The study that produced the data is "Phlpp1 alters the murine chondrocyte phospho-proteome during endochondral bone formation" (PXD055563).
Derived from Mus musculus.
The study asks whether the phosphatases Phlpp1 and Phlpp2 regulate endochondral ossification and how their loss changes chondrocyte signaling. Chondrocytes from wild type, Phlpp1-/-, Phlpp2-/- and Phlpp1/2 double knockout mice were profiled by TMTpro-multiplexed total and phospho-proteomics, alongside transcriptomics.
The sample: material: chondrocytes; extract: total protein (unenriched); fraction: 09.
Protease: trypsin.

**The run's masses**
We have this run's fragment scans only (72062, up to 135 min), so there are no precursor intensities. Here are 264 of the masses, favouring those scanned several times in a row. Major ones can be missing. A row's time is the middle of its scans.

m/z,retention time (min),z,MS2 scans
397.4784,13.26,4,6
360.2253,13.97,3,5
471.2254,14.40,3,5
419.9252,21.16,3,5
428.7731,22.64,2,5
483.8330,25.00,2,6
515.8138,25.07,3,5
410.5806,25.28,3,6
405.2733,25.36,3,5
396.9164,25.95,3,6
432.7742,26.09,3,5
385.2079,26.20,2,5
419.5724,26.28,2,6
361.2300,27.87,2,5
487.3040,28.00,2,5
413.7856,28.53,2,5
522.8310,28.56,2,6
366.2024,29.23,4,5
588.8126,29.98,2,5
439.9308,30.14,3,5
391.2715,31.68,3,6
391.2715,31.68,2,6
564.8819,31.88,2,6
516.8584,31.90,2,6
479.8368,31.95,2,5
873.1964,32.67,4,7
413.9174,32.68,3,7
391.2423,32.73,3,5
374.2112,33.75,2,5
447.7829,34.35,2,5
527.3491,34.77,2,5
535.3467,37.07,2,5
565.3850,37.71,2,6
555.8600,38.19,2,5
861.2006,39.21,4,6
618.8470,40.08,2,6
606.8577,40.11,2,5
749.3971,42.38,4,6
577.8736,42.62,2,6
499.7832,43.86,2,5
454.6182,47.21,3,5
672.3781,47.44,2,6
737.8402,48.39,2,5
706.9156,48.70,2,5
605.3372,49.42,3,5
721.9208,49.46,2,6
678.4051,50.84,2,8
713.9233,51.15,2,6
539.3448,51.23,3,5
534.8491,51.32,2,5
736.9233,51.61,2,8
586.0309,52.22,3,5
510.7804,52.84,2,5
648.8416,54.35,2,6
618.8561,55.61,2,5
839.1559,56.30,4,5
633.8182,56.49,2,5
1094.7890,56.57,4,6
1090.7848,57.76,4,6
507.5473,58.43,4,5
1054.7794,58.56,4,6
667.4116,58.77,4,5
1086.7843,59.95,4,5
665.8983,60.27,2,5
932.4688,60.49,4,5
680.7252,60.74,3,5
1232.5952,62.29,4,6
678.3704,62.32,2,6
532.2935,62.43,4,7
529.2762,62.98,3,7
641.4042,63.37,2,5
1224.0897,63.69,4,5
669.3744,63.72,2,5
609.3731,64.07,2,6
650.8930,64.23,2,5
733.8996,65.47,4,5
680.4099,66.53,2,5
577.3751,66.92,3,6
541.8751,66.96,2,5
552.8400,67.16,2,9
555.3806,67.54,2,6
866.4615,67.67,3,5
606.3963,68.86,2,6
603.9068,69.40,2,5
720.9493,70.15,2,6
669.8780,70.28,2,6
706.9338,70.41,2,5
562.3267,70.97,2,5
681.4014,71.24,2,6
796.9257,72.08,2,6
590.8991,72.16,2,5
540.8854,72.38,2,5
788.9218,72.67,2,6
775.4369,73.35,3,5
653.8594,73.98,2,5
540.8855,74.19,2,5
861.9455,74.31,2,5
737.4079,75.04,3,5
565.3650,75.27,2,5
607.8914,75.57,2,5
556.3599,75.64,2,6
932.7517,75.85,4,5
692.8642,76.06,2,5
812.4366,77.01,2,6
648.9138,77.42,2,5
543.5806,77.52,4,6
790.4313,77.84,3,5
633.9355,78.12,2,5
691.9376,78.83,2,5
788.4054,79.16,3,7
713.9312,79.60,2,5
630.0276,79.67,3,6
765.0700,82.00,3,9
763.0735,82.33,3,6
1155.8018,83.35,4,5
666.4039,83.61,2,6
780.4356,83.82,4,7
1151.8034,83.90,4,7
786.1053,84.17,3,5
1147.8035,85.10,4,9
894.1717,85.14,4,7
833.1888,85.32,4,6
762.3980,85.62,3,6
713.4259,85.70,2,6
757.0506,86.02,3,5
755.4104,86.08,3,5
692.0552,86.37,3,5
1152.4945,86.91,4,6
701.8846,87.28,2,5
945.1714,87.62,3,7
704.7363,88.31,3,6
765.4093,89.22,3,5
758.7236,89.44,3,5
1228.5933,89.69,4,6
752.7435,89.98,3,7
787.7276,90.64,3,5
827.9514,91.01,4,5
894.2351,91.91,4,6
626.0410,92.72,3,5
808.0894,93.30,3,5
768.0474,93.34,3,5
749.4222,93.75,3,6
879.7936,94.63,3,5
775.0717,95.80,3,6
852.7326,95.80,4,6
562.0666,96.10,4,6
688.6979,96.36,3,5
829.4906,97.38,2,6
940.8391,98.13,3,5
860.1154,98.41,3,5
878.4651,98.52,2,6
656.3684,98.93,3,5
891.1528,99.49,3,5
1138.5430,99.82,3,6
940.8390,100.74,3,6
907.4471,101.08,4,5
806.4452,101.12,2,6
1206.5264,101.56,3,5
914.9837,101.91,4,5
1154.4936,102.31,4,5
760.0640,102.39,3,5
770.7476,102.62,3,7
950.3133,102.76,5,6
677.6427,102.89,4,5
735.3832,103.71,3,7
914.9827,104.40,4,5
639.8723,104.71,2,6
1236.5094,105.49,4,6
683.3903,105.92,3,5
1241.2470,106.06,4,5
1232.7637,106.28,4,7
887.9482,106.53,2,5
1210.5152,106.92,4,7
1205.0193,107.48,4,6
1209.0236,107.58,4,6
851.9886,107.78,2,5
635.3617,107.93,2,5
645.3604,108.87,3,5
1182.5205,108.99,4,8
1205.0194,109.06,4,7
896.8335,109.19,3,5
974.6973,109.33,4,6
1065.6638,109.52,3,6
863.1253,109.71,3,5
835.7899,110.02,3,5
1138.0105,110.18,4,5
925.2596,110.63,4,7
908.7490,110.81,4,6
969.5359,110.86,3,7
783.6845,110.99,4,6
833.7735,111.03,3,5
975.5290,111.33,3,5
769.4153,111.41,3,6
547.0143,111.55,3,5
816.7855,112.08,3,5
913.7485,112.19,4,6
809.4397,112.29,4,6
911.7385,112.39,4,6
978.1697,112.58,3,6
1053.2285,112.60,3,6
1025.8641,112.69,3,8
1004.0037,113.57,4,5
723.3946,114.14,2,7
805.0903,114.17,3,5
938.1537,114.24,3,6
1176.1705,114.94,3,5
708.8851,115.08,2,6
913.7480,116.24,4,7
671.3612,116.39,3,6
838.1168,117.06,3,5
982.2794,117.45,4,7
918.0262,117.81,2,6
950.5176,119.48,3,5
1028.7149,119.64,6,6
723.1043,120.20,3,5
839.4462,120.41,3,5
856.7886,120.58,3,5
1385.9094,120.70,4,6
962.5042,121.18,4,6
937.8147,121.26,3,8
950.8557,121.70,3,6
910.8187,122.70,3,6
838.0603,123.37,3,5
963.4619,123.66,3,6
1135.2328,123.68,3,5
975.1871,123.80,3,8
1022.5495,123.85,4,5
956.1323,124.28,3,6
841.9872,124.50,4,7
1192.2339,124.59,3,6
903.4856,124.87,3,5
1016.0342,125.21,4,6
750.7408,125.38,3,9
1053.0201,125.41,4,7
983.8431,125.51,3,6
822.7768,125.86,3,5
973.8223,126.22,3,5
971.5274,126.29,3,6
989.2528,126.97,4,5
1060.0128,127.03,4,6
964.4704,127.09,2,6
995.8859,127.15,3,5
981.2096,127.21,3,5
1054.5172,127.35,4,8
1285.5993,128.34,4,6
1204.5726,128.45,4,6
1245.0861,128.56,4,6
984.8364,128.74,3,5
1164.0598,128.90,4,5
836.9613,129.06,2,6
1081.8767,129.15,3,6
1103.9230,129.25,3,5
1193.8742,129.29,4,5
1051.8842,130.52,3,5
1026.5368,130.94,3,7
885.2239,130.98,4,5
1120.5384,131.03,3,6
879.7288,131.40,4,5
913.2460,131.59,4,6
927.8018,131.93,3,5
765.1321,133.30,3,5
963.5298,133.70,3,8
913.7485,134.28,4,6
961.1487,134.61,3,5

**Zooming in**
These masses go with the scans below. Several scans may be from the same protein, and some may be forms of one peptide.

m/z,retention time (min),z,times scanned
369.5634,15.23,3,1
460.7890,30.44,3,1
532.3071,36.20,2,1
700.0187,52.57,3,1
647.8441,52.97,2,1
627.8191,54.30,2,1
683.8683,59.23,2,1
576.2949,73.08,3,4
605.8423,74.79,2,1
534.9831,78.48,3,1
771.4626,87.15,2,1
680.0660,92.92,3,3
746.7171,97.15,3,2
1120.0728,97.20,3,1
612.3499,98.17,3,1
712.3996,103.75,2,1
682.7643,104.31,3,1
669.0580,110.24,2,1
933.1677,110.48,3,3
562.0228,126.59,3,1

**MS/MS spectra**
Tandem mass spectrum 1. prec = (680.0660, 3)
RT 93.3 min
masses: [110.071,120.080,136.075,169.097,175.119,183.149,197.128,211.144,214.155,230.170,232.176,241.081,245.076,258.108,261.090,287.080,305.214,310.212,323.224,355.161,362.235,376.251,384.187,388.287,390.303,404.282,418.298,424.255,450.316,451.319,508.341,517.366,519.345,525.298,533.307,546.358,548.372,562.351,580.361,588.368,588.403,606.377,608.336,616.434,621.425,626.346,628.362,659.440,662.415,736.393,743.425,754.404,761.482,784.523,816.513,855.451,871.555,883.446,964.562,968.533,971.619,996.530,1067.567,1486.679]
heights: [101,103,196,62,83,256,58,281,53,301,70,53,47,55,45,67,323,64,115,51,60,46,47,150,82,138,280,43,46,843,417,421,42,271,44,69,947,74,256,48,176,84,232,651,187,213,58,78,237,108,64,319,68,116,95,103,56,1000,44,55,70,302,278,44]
Candidates, best first: {"[TMTpro]-GYTQELAPLVNPK[TMTpro]": "very high"}
From: Oncostatin-M-specific receptor subunit beta (Osmr, O70458)
Interpreted peaks: 451.319 y(1), 548.372 y(2), 662.415 y(3), 761.482 y(4), 971.619 y(6), 362.235 b(1), 525.298 b(2), 626.346 b(3), 754.404 b(4), 883.446 b(5), 996.530 b(6), 1067.567 b(7), 608.336 b(3)-H2O, 736.393 b(4)-H2O, 855.451 a(5), 968.533 a(6), 169.097 int(AP), 183.149 int(PL-CO), 211.144 int(PL), 258.108 int(QE), 310.212 int(PLV), 424.255 int(PLVN), 136.075 immonium Y, 305.214 tag ion

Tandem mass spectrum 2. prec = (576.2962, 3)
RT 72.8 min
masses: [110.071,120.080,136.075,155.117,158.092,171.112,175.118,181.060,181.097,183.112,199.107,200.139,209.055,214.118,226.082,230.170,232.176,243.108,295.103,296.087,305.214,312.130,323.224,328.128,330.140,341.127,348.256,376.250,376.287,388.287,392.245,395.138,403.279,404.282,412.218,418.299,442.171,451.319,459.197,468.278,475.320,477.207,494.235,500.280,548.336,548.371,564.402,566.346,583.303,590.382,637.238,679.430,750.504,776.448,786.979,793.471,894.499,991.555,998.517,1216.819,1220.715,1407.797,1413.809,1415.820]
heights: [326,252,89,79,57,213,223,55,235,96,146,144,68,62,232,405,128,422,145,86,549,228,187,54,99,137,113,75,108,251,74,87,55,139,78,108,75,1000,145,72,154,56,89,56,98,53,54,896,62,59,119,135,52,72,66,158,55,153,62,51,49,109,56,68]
Candidates, best first: {"NQSFC[Carbamidomethyl]PTVNLDK[TMTpro]": "very high"}
From: Large ribosomal subunit protein uL15 (Rpl27a, P14115)
Interpreted peaks: 451.319 y(1), 566.346 y(2), 679.430 y(3), 793.471 y(4), 243.108 b(2), 330.140 b(3), 477.207 b(4), 637.238 b(5), 548.336 y(2)-H2O, 776.448 y(4)-NH3, 226.082 b(2)-NH3, 312.130 b(3)-H2O, 459.197 b(4)-H2O, 395.138 int(SFC[Carbamidomethyl]), 412.218 int(PTVN), 120.080 immonium F, 305.214 tag ion

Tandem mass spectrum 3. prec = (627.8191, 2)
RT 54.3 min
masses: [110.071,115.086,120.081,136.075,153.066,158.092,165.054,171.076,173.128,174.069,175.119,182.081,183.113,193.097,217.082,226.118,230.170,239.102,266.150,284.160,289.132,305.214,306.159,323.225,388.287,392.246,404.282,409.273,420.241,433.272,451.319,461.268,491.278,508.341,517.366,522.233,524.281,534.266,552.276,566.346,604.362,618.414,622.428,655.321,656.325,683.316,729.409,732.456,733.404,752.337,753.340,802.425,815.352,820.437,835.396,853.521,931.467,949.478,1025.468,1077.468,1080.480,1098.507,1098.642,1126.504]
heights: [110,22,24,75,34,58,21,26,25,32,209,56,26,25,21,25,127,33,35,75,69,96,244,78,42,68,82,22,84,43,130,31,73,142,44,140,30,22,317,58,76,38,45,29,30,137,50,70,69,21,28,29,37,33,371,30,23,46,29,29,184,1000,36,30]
Candidates, best first: {"[TMTpro]-DALESEMR": "very high"}
From: DnaJ heat shock protein family (Hsp40) member C13 (Dnajc13, D4AFX7)
Interpreted peaks: 175.119 y(1), 306.159 y(2), 522.233 y(4), 835.396 y(7), 420.241 b(1), 491.278 b(2), 604.362 b(3), 733.404 b(4), 820.437 b(5), 949.478 b(6), 158.092 y(1)-NH3, 289.132 y(2)-NH3, 802.425 b(5)-H2O, 931.467 b(6)-H2O, 392.246 a(1), 305.214 tag ion

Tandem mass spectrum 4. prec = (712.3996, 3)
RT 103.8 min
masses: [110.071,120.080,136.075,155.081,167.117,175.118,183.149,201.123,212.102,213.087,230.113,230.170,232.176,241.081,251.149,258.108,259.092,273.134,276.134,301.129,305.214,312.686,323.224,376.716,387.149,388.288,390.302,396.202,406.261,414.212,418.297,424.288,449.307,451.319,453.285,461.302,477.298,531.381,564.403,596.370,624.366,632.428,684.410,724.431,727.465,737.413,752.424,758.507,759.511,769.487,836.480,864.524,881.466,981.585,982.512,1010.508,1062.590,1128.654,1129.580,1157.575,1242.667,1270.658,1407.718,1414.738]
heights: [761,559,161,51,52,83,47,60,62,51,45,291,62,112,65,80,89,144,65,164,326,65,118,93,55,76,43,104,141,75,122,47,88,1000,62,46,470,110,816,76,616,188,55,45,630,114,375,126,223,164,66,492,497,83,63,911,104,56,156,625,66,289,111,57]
Candidates, best first: {"[TMTpro]-TAFQEEFIHYLK[TMTpro] isolated at M+1": "very high"}
From: Non-SMC condensin I complex, subunit G (Ncapg, E9PWG6)
Interpreted peaks: 451.319 y(1), 564.403 y(2), 727.465 y(3), 864.524 y(4), 406.261 b(1), 477.298 b(2), 624.366 b(3), 752.424 b(4), 881.466 b(5), 1010.508 b(6), 1157.575 b(7), 1270.658 b(8), 1407.718 b(9), 449.307 a(2), 596.370 a(3), 724.431 a(4), 982.512 a(6), 1129.580 a(7), 1242.667 a(8), 230.113 int(QE-CO), 241.081 int(EE-H2O), 251.149 int(IH), 258.108 int(QE), 259.092 int(EE), 273.134 int(HY-CO), 276.134 int(FQ), 301.129 int(HY), 387.149 int(QEE), 414.212 int(IHY), 110.071 immonium H, 120.080 immonium F, 136.075 immonium Y, 305.214 tag ion

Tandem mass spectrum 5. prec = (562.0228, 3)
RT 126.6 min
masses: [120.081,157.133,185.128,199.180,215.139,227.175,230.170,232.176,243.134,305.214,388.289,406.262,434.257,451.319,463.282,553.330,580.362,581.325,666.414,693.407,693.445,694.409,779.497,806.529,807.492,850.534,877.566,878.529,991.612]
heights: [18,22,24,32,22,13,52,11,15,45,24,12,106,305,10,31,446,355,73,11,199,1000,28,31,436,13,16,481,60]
Candidates, best first: {"[TMTpro]-EFLIALLEK[TMTpro]": "very high"}
From: DnaJ heat shock protein family (Hsp40) member C13 (Dnajc13, D4AFX7)
Interpreted peaks: 451.319 y(1), 580.362 y(2), 693.445 y(3), 806.529 y(4), 877.566 y(5), 434.257 b(1), 581.325 b(2), 694.409 b(3), 807.492 b(4), 878.529 b(5), 991.612 b(6), 406.262 a(1), 553.330 a(2), 666.414 a(3), 779.497 a(4), 850.534 a(5), 157.133 int(IA-CO), 185.128 int(IA), 199.180 int(LI-CO), 215.139 int(LE-CO), 227.175 int(LI), 243.134 int(LE), 120.081 immonium F, 305.214 tag ion

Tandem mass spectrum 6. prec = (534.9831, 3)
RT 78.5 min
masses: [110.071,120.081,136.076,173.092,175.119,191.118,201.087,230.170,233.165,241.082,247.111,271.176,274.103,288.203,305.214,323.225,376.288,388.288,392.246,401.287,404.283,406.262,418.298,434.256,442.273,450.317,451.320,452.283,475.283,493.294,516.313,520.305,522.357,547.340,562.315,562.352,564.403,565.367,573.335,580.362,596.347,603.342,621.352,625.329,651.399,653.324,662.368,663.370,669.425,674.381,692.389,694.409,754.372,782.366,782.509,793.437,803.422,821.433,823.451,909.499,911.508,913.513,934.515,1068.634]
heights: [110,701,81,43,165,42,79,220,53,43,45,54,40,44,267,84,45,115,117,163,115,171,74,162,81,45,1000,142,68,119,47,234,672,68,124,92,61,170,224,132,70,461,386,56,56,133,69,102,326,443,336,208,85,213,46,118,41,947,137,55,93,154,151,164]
Candidates, best first: {"[TMTpro]-SQTAELFAK[TMTpro]": "very high"}
From: DnaJ heat shock protein family (Hsp40) member C13 (Dnajc13, D4AFX7)
Interpreted peaks: 451.320 y(1), 522.357 y(2), 669.425 y(3), 782.509 y(4), 392.246 b(1), 520.305 b(2), 621.352 b(3), 692.389 b(4), 821.433 b(5), 934.515 b(6), 603.342 b(3)-H2O, 674.381 b(4)-H2O, 803.422 b(5)-H2O, 793.437 a(5), 173.092 int(TA), 201.087 int(AE), 120.081 immonium F, 305.214 tag ion

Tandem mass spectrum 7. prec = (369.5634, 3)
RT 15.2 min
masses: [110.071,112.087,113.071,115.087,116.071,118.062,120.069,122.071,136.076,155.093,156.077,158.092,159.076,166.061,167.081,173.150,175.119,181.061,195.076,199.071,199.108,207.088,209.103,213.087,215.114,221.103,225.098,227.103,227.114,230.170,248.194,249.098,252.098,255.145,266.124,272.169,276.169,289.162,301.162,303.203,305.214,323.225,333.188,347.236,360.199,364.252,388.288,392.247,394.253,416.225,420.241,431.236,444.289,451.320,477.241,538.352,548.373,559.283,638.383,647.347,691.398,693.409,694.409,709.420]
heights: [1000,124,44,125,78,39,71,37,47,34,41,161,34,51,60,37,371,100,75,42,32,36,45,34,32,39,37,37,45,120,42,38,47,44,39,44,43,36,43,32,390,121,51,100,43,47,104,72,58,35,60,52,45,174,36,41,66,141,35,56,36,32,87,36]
Candidates, best first: no peptide assigned

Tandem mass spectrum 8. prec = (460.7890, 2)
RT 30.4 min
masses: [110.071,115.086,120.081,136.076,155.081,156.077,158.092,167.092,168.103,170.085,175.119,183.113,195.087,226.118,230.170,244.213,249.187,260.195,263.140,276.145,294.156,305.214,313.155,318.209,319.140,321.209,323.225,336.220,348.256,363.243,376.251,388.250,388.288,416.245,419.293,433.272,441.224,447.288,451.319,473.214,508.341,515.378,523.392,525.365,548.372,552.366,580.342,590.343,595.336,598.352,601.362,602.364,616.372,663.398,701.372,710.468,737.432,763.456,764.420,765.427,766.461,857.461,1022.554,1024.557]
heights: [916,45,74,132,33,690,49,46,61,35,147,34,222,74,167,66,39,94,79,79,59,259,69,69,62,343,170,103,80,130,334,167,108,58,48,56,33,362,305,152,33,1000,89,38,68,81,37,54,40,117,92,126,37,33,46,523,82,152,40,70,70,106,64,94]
Candidates, best first: no peptide assigned

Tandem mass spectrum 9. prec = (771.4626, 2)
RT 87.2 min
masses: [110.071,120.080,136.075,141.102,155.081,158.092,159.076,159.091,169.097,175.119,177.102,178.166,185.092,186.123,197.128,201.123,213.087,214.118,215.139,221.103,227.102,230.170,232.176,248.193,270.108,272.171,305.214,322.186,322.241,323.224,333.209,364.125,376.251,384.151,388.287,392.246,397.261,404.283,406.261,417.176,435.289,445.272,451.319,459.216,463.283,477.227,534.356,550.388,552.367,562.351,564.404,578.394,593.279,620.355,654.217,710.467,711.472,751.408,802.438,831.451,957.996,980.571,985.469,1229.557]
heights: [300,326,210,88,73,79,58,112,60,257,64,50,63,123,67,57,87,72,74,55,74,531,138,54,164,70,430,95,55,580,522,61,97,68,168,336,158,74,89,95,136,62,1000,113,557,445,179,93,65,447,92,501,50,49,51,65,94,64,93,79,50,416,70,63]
Candidates, best first: {"[TMTpro]-SAVPGDFLK[TMTpro]": "very high"}
From: Protein KTI12 homolog (Kti12, Q9D1R2)
Interpreted peaks: 451.319 y(1), 564.404 y(2), 711.472 y(3), 980.571 y(6), 392.246 b(1), 463.283 b(2), 562.351 b(3), 831.451 b(6), 445.272 b(2)-H2O, 435.289 a(2), 534.356 a(3), 270.108 int(PGD), 417.176 int(PGDF), 120.080 immonium F, 305.214 tag ion

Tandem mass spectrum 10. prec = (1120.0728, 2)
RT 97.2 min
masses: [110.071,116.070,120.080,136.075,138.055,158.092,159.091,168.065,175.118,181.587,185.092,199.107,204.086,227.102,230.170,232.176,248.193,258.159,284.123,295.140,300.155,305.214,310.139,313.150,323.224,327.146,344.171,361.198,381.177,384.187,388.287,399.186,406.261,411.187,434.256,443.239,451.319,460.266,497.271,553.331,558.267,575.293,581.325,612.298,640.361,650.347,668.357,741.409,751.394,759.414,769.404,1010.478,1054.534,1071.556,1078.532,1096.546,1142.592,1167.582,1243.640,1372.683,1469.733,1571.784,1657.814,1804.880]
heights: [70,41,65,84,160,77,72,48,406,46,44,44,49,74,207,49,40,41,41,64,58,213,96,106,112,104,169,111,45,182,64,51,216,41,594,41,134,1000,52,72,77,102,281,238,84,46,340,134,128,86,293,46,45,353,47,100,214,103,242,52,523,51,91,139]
Candidates, best first: {"[TMTpro]-EFSTPETAPSQALDVWR isolated at M+1": "very high"}
From: Oncostatin-M-specific receptor subunit beta (Osmr, O70458)
Interpreted peaks: 175.118 y(1), 361.198 y(2), 460.266 y(3), 575.293 y(4), 759.414 y(6), 1071.556 y(9), 1142.592 y(10), 1243.640 y(11), 1372.683 y(12), 1469.733 y(13), 1657.814 y(15), 1804.880 y(16), 434.256 b(1), 581.325 b(2), 668.357 b(3), 769.404 b(4), 1096.546 b(7), 1167.582 b(8), 158.092 y(1)-NH3, 344.171 y(2)-NH3, 443.239 y(3)-NH3, 558.267 y(4)-NH3, 741.409 y(6)-H2O, 1054.534 y(9)-NH3, 650.347 b(3)-H2O, 751.394 b(4)-H2O, 1078.532 b(7)-H2O, 406.261 a(1), 553.331 a(2), 640.361 a(3), 185.092 int(PS), 199.107 int(TP), 227.102 int(PE), 295.140 int(PSQ-H2O), 300.155 int(ALD), 313.150 int(PSQ), 384.187 int(APSQ), 399.186 int(PETA), 497.271 int(PSQAL), 612.298 int(PSQALD), 120.080 immonium F, 159.091 immonium W, 305.214 tag ion

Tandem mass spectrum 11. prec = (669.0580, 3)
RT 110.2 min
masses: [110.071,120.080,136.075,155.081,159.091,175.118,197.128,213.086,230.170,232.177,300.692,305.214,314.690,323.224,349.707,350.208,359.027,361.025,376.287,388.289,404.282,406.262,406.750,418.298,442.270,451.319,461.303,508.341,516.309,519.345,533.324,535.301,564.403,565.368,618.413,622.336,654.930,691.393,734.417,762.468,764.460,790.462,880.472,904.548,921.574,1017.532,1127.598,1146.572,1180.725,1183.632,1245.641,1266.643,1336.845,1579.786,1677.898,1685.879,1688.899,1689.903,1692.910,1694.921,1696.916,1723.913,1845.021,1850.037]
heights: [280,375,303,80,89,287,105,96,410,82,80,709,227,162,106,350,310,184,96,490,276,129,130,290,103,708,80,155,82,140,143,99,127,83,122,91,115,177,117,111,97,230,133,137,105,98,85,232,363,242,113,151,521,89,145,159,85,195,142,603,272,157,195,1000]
Candidates, best first: {"[TMTpro]-TLVLFPNIDAGSK[TMTpro] plus a sodium ion in place of a proton (+21.982 Da), site not determined": "very low"}
From: Bifunctional UDP-N-acetylglucosamine 2-epimerase/N-acetylmannosamine kinase (Gne, Q91WG8), if the peptide is right
Interpreted peaks: 451.319 y(1), 1127.598 y(8), 406.262 b(1), 519.345 b(2), 618.413 b(3), 120.080 immonium F, 305.214 tag ion

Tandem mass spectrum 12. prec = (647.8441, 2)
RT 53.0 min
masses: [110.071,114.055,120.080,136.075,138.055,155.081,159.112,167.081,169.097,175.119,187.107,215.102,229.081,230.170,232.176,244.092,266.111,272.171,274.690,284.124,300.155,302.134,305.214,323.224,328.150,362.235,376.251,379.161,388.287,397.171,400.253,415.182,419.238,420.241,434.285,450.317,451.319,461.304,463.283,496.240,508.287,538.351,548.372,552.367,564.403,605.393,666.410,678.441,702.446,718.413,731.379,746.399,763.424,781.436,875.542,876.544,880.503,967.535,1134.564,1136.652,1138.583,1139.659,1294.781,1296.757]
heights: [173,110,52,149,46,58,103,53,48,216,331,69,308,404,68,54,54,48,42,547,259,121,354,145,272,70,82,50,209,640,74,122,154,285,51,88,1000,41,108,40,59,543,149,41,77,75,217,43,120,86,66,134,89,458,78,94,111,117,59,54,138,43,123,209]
Candidates, best first: {"[Acetyl]-ADVSVDQSK[TMTpro]": "very high"}
From: Coiled-coil domain-containing protein 50 (Ccdc50, Q810U5)
Interpreted peaks: 451.319 y(1), 538.351 y(2), 666.410 y(3), 781.436 y(4), 880.503 y(5), 967.535 y(6), 114.055 b(1), 229.081 b(2), 328.150 b(3), 415.182 b(4), 763.424 y(4)-H2O, 397.171 b(4)-H2O, 496.240 b(5)-H2O, 300.155 a(3), 159.112 int(VS-CO), 169.097 int(VS-H2O), 187.107 int(VS), 215.102 int(DV), 244.092 int(DQ), 284.124 int(DVS-H2O), 302.134 int(DVS), 305.214 tag ion

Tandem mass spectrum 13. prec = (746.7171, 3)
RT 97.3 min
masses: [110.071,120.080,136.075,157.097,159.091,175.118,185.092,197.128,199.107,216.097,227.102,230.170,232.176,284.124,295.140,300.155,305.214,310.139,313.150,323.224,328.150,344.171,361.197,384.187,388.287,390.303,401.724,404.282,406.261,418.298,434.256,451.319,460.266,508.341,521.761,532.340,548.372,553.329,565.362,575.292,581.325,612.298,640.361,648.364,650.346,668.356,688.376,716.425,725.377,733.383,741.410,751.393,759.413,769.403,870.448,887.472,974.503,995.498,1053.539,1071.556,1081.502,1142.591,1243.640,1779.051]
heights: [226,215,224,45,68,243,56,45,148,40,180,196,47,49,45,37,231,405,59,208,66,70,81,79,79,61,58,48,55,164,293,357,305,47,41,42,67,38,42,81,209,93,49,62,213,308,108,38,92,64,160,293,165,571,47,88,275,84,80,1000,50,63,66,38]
Candidates, best first: {"[TMTpro]-EFSTPETAPSQALDVWR": "very high"}
From: Oncostatin-M-specific receptor subunit beta (Osmr, O70458)
Interpreted peaks: 175.118 y(1), 361.197 y(2), 460.266 y(3), 575.292 y(4), 688.376 y(5), 759.413 y(6), 887.472 y(7), 974.503 y(8), 1071.556 y(9), 1142.591 y(10), 1243.640 y(11), 434.256 b(1), 581.325 b(2), 668.356 b(3), 769.403 b(4), 995.498 b(6), 344.171 y(2)-NH3, 741.410 y(6)-H2O, 870.448 y(7)-NH3, 1053.539 y(9)-H2O, 650.346 b(3)-H2O, 751.393 b(4)-H2O, 406.261 a(1), 553.329 a(2), 640.361 a(3), 157.097 int(PS-CO), 185.092 int(PS), 199.107 int(TP), 216.097 int(SQ), 227.102 int(PE), 295.140 int(PSQ-H2O), 300.155 int(ALD), 310.139 int(TPE-H2O), 313.150 int(PSQ), 328.150 int(TPE), 384.187 int(APSQ), 612.298 int(PSQALD), 120.080 immonium F, 159.091 immonium W, 305.214 tag ion

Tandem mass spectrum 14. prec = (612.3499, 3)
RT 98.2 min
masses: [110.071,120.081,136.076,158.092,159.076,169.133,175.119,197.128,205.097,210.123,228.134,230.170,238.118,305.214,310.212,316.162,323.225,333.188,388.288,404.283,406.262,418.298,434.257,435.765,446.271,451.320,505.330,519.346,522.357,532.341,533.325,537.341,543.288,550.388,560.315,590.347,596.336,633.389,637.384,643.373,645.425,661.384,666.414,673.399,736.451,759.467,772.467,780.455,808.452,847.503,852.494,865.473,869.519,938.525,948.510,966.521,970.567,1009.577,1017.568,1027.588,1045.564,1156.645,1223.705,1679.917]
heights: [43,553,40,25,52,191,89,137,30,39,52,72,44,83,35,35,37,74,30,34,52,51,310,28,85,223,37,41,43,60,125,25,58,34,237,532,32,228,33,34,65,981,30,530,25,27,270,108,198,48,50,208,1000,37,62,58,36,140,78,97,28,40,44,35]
Candidates, best first: {"[TMTpro]-EVGAFGTPVINLGTR": "very high"}
From: Bifunctional UDP-N-acetylglucosamine 2-epimerase/N-acetylmannosamine kinase (Gne, Q91WG8)
Interpreted peaks: 175.119 y(1), 333.188 y(3), 446.271 y(4), 560.315 y(5), 673.399 y(6), 772.467 y(7), 869.519 y(8), 970.567 y(9), 1027.588 y(10), 434.257 b(1), 533.325 b(2), 590.347 b(3), 661.384 b(4), 808.452 b(5), 865.473 b(6), 966.521 b(7), 158.092 y(1)-NH3, 316.162 y(3)-NH3, 543.288 y(5)-NH3, 852.494 y(8)-NH3, 1009.577 y(10)-H2O, 1156.645 y(11)-H2O, 643.373 b(4)-H2O, 948.510 b(7)-H2O, 1045.564 b(8)-H2O, 406.262 a(1), 505.330 a(2), 633.389 a(4), 780.455 a(5), 938.525 a(7), 159.076 int(GT), 169.133 int(PV-CO), 197.128 int(PV), 205.097 int(FG), 228.134 int(IN), 310.212 int(PVI), 537.341 int(PVINL), 120.081 immonium F, 305.214 tag ion

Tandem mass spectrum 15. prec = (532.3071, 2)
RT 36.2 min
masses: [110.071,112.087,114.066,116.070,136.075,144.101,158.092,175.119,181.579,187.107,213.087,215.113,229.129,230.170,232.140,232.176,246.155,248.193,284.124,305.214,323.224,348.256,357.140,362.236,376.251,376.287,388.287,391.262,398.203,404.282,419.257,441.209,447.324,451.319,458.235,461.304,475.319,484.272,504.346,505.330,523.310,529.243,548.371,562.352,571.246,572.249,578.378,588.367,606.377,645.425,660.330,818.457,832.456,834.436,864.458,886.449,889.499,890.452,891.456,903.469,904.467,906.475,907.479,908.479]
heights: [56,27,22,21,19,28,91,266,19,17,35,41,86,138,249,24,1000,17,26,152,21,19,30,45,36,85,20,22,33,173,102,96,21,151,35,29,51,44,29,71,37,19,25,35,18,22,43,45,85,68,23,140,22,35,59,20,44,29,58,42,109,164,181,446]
Candidates, best first: {"[TMTpro]-VTTPDAR": "low"}
From: Oncostatin-M-specific receptor subunit beta (Osmr, O70458), if the peptide is right
Interpreted peaks: 175.119 y(1), 246.155 y(2), 458.235 y(4), 660.330 y(6), 404.282 b(1), 505.330 b(2), 606.377 b(3), 818.457 b(5), 889.499 b(6), 158.092 y(1)-NH3, 229.129 y(2)-NH3, 441.209 y(4)-NH3, 588.367 b(3)-H2O, 376.287 a(1), 578.378 a(3), 213.087 int(PD), 284.124 int(PDA), 112.087 immonium R-NH3, 305.214 tag ion

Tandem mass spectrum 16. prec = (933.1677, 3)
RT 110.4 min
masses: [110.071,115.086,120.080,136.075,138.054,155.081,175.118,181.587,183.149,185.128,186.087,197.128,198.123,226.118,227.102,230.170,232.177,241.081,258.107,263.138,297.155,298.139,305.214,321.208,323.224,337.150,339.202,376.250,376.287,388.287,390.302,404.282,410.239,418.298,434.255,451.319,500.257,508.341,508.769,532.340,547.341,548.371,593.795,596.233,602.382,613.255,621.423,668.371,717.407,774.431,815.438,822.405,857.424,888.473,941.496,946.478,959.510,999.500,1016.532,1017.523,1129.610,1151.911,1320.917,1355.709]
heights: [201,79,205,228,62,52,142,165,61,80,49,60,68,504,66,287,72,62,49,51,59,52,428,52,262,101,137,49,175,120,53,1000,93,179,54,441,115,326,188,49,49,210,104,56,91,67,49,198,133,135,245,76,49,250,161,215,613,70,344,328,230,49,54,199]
Candidates, best first: {"[TMTpro]-VPTDGNAGLLAEPQIAMFC[Carbamidomethyl]GK[TMTpro]": "very high"}
From: Amyloid-beta precursor protein (App, P12023)
Interpreted peaks: 451.319 y(1), 508.341 y(2), 668.371 y(3), 815.438 y(4), 946.478 y(5), 1017.523 y(6), 1355.709 y(9), 404.282 b(1), 602.382 b(3), 717.407 b(4), 774.431 b(5), 888.473 b(6), 959.510 b(7), 1016.532 b(8), 1129.610 b(9), 941.496 b(7)-H2O, 999.500 b(8)-NH3, 376.287 a(1), 185.128 int(LA), 186.087 int(NA), 198.123 int(PQ-CO), 226.118 int(PQ), 227.102 int(EP), 298.139 int(AEP), 339.202 int(PQI), 410.239 int(PQIA), 120.080 immonium F, 305.214 tag ion

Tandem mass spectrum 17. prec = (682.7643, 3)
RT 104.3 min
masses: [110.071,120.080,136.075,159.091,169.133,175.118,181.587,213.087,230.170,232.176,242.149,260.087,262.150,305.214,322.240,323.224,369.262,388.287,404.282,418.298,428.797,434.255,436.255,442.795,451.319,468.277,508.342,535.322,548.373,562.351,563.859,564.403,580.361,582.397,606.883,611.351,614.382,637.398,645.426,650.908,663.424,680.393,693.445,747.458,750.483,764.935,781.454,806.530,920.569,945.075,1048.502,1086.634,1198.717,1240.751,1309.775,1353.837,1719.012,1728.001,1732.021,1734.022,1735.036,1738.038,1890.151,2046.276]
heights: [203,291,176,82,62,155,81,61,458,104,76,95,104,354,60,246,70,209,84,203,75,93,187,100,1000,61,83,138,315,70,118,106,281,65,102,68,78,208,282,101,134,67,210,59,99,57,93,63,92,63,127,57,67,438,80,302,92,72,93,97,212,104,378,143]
Candidates, best first: {"[TMTpro]-K[TMTpro]FLENLLEK[TMTpro]": "very high"}
From: DnaJ heat shock protein family (Hsp40) member C13 (Dnajc13, D4AFX7)
Interpreted peaks: 451.319 y(1), 580.361 y(2), 693.445 y(3), 806.530 y(4), 920.569 y(5), 1309.775 y(8), 369.262 b(1)²⁺, 442.795 b(2)²⁺, 563.859 b(4)²⁺, 1240.751 b(5), 1353.837 b(6), 562.351 y(2)-H2O, 2046.276 parent, 120.080 immonium F, 305.214 tag ion

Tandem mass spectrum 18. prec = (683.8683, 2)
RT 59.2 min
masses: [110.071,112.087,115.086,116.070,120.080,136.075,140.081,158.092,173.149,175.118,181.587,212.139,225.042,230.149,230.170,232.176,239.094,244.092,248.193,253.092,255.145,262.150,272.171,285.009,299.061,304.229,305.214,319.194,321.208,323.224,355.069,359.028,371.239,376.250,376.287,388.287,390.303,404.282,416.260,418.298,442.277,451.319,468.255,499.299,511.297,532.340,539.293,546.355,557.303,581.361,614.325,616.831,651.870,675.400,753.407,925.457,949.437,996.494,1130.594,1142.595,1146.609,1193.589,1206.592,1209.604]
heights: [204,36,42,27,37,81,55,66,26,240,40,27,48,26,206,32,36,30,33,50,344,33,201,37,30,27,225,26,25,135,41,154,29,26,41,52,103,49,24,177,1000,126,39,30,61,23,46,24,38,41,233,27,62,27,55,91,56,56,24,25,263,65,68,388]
Candidates, best first: {"[TMTpro]-IYGDGN[Deamidated]AVPR": "very high"}
From: Bifunctional UDP-N-acetylglucosamine 2-epimerase/N-acetylmannosamine kinase (Gne, Q91WG8)
Interpreted peaks: 175.118 y(1), 272.171 y(2), 371.239 y(3), 442.277 y(4), 557.303 y(5), 614.325 y(6), 949.437 y(9), 418.298 b(1), 581.361 b(2), 753.407 b(4), 925.457 b(6), 996.494 b(7), 158.092 y(1)-NH3, 255.145 y(2)-NH3, 390.303 a(1), 244.092 int(GN[Deamidated]A), 112.087 immonium R-NH3, 136.075 immonium Y, 305.214 tag ion

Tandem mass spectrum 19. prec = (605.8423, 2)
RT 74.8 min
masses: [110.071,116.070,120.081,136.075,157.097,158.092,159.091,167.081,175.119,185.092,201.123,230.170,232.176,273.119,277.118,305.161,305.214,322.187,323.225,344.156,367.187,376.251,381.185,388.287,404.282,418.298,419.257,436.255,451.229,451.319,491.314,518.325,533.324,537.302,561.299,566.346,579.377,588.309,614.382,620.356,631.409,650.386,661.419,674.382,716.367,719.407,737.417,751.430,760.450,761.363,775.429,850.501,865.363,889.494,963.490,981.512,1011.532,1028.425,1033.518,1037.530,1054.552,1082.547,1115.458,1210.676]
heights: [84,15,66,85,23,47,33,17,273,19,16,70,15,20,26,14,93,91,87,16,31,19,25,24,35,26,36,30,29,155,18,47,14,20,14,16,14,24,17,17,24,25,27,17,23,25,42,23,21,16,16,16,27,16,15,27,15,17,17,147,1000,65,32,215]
Candidates, best first: {"[TMTpro]-MTLSLADR": "very high"}
From: RNA polymerase-associated protein LEO1 (Leo1, Q5XJE5)
Interpreted peaks: 175.119 y(1), 561.299 y(5), 674.382 y(6), 775.429 y(7), 436.255 b(1), 537.302 b(2), 650.386 b(3), 737.417 b(4), 850.501 b(5), 158.092 y(1)-NH3, 273.119 y(2)-NH3, 344.156 y(3)-NH3, 719.407 b(4)-H2O, 1210.676 parent, 305.214 tag ion

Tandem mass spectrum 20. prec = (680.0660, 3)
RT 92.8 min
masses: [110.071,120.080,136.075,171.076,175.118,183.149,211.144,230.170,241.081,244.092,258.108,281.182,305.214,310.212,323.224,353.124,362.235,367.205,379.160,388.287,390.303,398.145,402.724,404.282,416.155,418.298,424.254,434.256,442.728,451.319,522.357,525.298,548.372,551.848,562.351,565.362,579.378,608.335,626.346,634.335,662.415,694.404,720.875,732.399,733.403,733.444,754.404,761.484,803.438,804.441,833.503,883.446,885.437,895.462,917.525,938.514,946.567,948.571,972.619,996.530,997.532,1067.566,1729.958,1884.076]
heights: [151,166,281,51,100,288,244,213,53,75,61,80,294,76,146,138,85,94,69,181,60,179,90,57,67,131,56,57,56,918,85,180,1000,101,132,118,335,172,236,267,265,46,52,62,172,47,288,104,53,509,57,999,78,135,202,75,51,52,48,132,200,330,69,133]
Same precursor as scan 1 and at about the same time. The peaks in common include scan 1's b(4), b(5), b(6), b(7), y(1), y(2), y(3) and y(4).
Candidates, best first: {"[TMTpro]-GYTQELAPLVNPK[TMTpro]": "very high"}
From: Oncostatin-M-specific receptor subunit beta (Osmr, O70458)
Interpreted peaks: 451.319 y(1), 548.372 y(2), 662.415 y(3), 761.484 y(4), 362.235 b(1), 525.298 b(2), 626.346 b(3), 754.404 b(4), 883.446 b(5), 996.530 b(6), 1067.566 b(7), 608.335 b(3)-H2O, 183.149 int(PL-CO), 211.144 int(PL), 258.108 int(QE), 310.212 int(PLV), 424.254 int(PLVN), 136.075 immonium Y, 305.214 tag ion
Further peaks fit a co-eluting peptide: [TMTpro]-EEAVALLTSEENK[TMTpro] (3+, m/z 681.05): 565.362 y(2), 634.335 b(3), 694.404 y(3), 733.403 b(4), 804.441 b(5), 917.525 b(6)

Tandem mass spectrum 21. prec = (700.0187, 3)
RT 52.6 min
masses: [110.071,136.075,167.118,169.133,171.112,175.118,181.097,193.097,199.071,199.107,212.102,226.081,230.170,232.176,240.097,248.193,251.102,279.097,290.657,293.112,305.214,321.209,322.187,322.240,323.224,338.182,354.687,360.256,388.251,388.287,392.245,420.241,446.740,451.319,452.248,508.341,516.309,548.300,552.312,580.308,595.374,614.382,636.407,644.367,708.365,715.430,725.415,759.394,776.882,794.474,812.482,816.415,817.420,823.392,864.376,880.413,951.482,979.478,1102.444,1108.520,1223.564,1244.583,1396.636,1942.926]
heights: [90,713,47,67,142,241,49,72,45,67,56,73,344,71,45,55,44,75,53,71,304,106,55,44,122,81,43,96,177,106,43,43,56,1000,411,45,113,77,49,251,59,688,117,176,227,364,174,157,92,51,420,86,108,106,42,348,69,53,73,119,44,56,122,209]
Candidates, best first: {"[TMTpro]-M[Oxidation]QQN[Deamidated]GYENPTYK[TMTpro]": "very high"}
From: Amyloid-beta precursor protein (App, P12023)
Interpreted peaks: 451.319 y(1), 614.382 y(2), 715.430 y(3), 812.482 y(4), 452.248 b(1), 580.308 b(2), 708.365 b(3), 823.392 b(4), 880.413 b(5), 794.474 y(4)-H2O, 516.309 b(2)-CH4SO, 644.367 b(3)-CH4SO, 759.394 b(4)-CH4SO, 816.415 b(5)-CH4SO, 979.478 b(6)-CH4SO, 1108.520 b(7)-CH4SO, 552.312 a(2), 171.112 int(PT-CO), 181.097 int(PT-H2O), 199.107 int(PT), 212.102 int(NP), 293.112 int(YE), 136.075 immonium Y, 305.214 tag ion

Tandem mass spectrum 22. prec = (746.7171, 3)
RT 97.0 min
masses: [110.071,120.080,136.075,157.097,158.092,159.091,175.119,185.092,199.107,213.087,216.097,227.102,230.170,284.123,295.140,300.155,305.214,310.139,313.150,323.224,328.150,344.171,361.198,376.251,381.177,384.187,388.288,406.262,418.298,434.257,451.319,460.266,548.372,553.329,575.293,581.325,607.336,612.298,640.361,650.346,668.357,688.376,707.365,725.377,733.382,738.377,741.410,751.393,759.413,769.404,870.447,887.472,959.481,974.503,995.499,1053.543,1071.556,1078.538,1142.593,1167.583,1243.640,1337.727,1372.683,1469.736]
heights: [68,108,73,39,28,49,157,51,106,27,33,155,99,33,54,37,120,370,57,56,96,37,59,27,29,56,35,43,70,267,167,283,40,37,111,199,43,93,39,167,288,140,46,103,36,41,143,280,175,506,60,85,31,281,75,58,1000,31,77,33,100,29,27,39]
Same precursor as scan 13 and at about the same time. Shared peaks include that scan's y(4), y(5), y(6), y(7), y(8), y(9), y(10) and y(11).
Candidates, best first: {"[TMTpro]-EFSTPETAPSQALDVWR": "very high"}
From: Oncostatin-M-specific receptor subunit beta (Osmr, O70458)
Interpreted peaks: 175.119 y(1), 361.198 y(2), 460.266 y(3), 575.293 y(4), 688.376 y(5), 759.413 y(6), 887.472 y(7), 974.503 y(8), 1071.556 y(9), 1142.593 y(10), 1243.640 y(11), 1372.683 y(12), 1469.736 y(13), 434.257 b(1), 581.325 b(2), 668.357 b(3), 769.404 b(4), 995.499 b(6), 1167.583 b(8), 158.092 y(1)-NH3, 344.171 y(2)-NH3, 741.410 y(6)-H2O, 870.447 y(7)-NH3, 1053.543 y(9)-H2O, 650.346 b(3)-H2O, 751.393 b(4)-H2O, 1078.538 b(7)-H2O, 406.262 a(1), 553.329 a(2), 640.361 a(3), 157.097 int(PS-CO), 185.092 int(PS), 199.107 int(TP), 216.097 int(SQ), 227.102 int(PE), 295.140 int(PSQ-H2O), 300.155 int(ALD), 310.139 int(TPE-H2O), 313.150 int(PSQ), 328.150 int(TPE), 384.187 int(APSQ), 612.298 int(PSQALD), 120.080 immonium F, 159.091 immonium W, 305.214 tag ion

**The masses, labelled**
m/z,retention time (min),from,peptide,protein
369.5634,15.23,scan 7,unknown,-
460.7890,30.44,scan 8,unknown,-
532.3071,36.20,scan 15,[TMTpro]-VTTPDAR (only a guess),"Osmr, if the peptide is right"
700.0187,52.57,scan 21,[TMTpro]-M[Oxidation]QQN[Deamidated]GYENPTYK[TMTpro],App
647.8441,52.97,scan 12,[Acetyl]-ADVSVDQSK[TMTpro],Ccdc50
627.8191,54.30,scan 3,[TMTpro]-DALESEMR,Dnajc13
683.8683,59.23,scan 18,[TMTpro]-IYGDGN[Deamidated]AVPR,Gne
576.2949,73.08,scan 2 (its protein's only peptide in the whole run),NQSFC[Carbamidomethyl]PTVNLDK[TMTpro],Rpl27a (rests on one peptide)
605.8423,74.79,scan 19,[TMTpro]-MTLSLADR,Leo1
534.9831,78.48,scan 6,[TMTpro]-SQTAELFAK[TMTpro],Dnajc13
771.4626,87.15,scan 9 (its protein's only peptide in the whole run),[TMTpro]-SAVPGDFLK[TMTpro],Kti12 (rests on one peptide)
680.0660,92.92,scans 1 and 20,[TMTpro]-GYTQELAPLVNPK[TMTpro],Osmr
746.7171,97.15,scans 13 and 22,[TMTpro]-EFSTPETAPSQALDVWR,Osmr
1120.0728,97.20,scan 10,[TMTpro]-EFSTPETAPSQALDVWR isolated at M+1,Osmr
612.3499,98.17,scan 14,[TMTpro]-EVGAFGTPVINLGTR,Gne
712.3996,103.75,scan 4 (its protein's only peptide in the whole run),[TMTpro]-TAFQEEFIHYLK[TMTpro] isolated at M+1,Ncapg (rests on one peptide)
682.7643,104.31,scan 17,[TMTpro]-K[TMTpro]FLENLLEK[TMTpro],Dnajc13
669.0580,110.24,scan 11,[TMTpro]-TLVLFPNIDAGSK[TMTpro] with a sodium ion in place of a proton (+21.982 Da) (unlocalised) (only a guess),"Gne, if the peptide is right"
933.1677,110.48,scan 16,[TMTpro]-VPTDGNAGLLAEPQIAMFC[Carbamidomethyl]GK[TMTpro],App
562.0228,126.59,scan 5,[TMTpro]-EFLIALLEK[TMTpro],Dnajc13

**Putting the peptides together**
- Scans 1, 10, 13, 20 and 22: 2 peptides of Oncostatin-M-specific receptor subunit beta (Osmr, O70458). These scans cover residues 419-435 and 615-627 of its 971 residues. Scan 15 may belong here too.
- Scans 3, 5, 6 and 17: 4 peptides of DnaJ heat shock protein family (Hsp40) member C13 (Dnajc13, D4AFX7). These scans cover residues 506-514, 791-798, 1878-1886 and 2006-2014 of its 2248 residues.
- Scans 14 and 18: 2 peptides of Bifunctional UDP-N-acetylglucosamine 2-epimerase/N-acetylmannosamine kinase (Gne, Q91WG8). These scans cover residues 307-321 and 360-369 of its 722 residues. Scan 11 may belong here too.
- Scans 16 and 21: 2 peptides of Amyloid-beta precursor protein (App, P12023). These scans cover residues 20-40 and 752-763 of its 770 residues.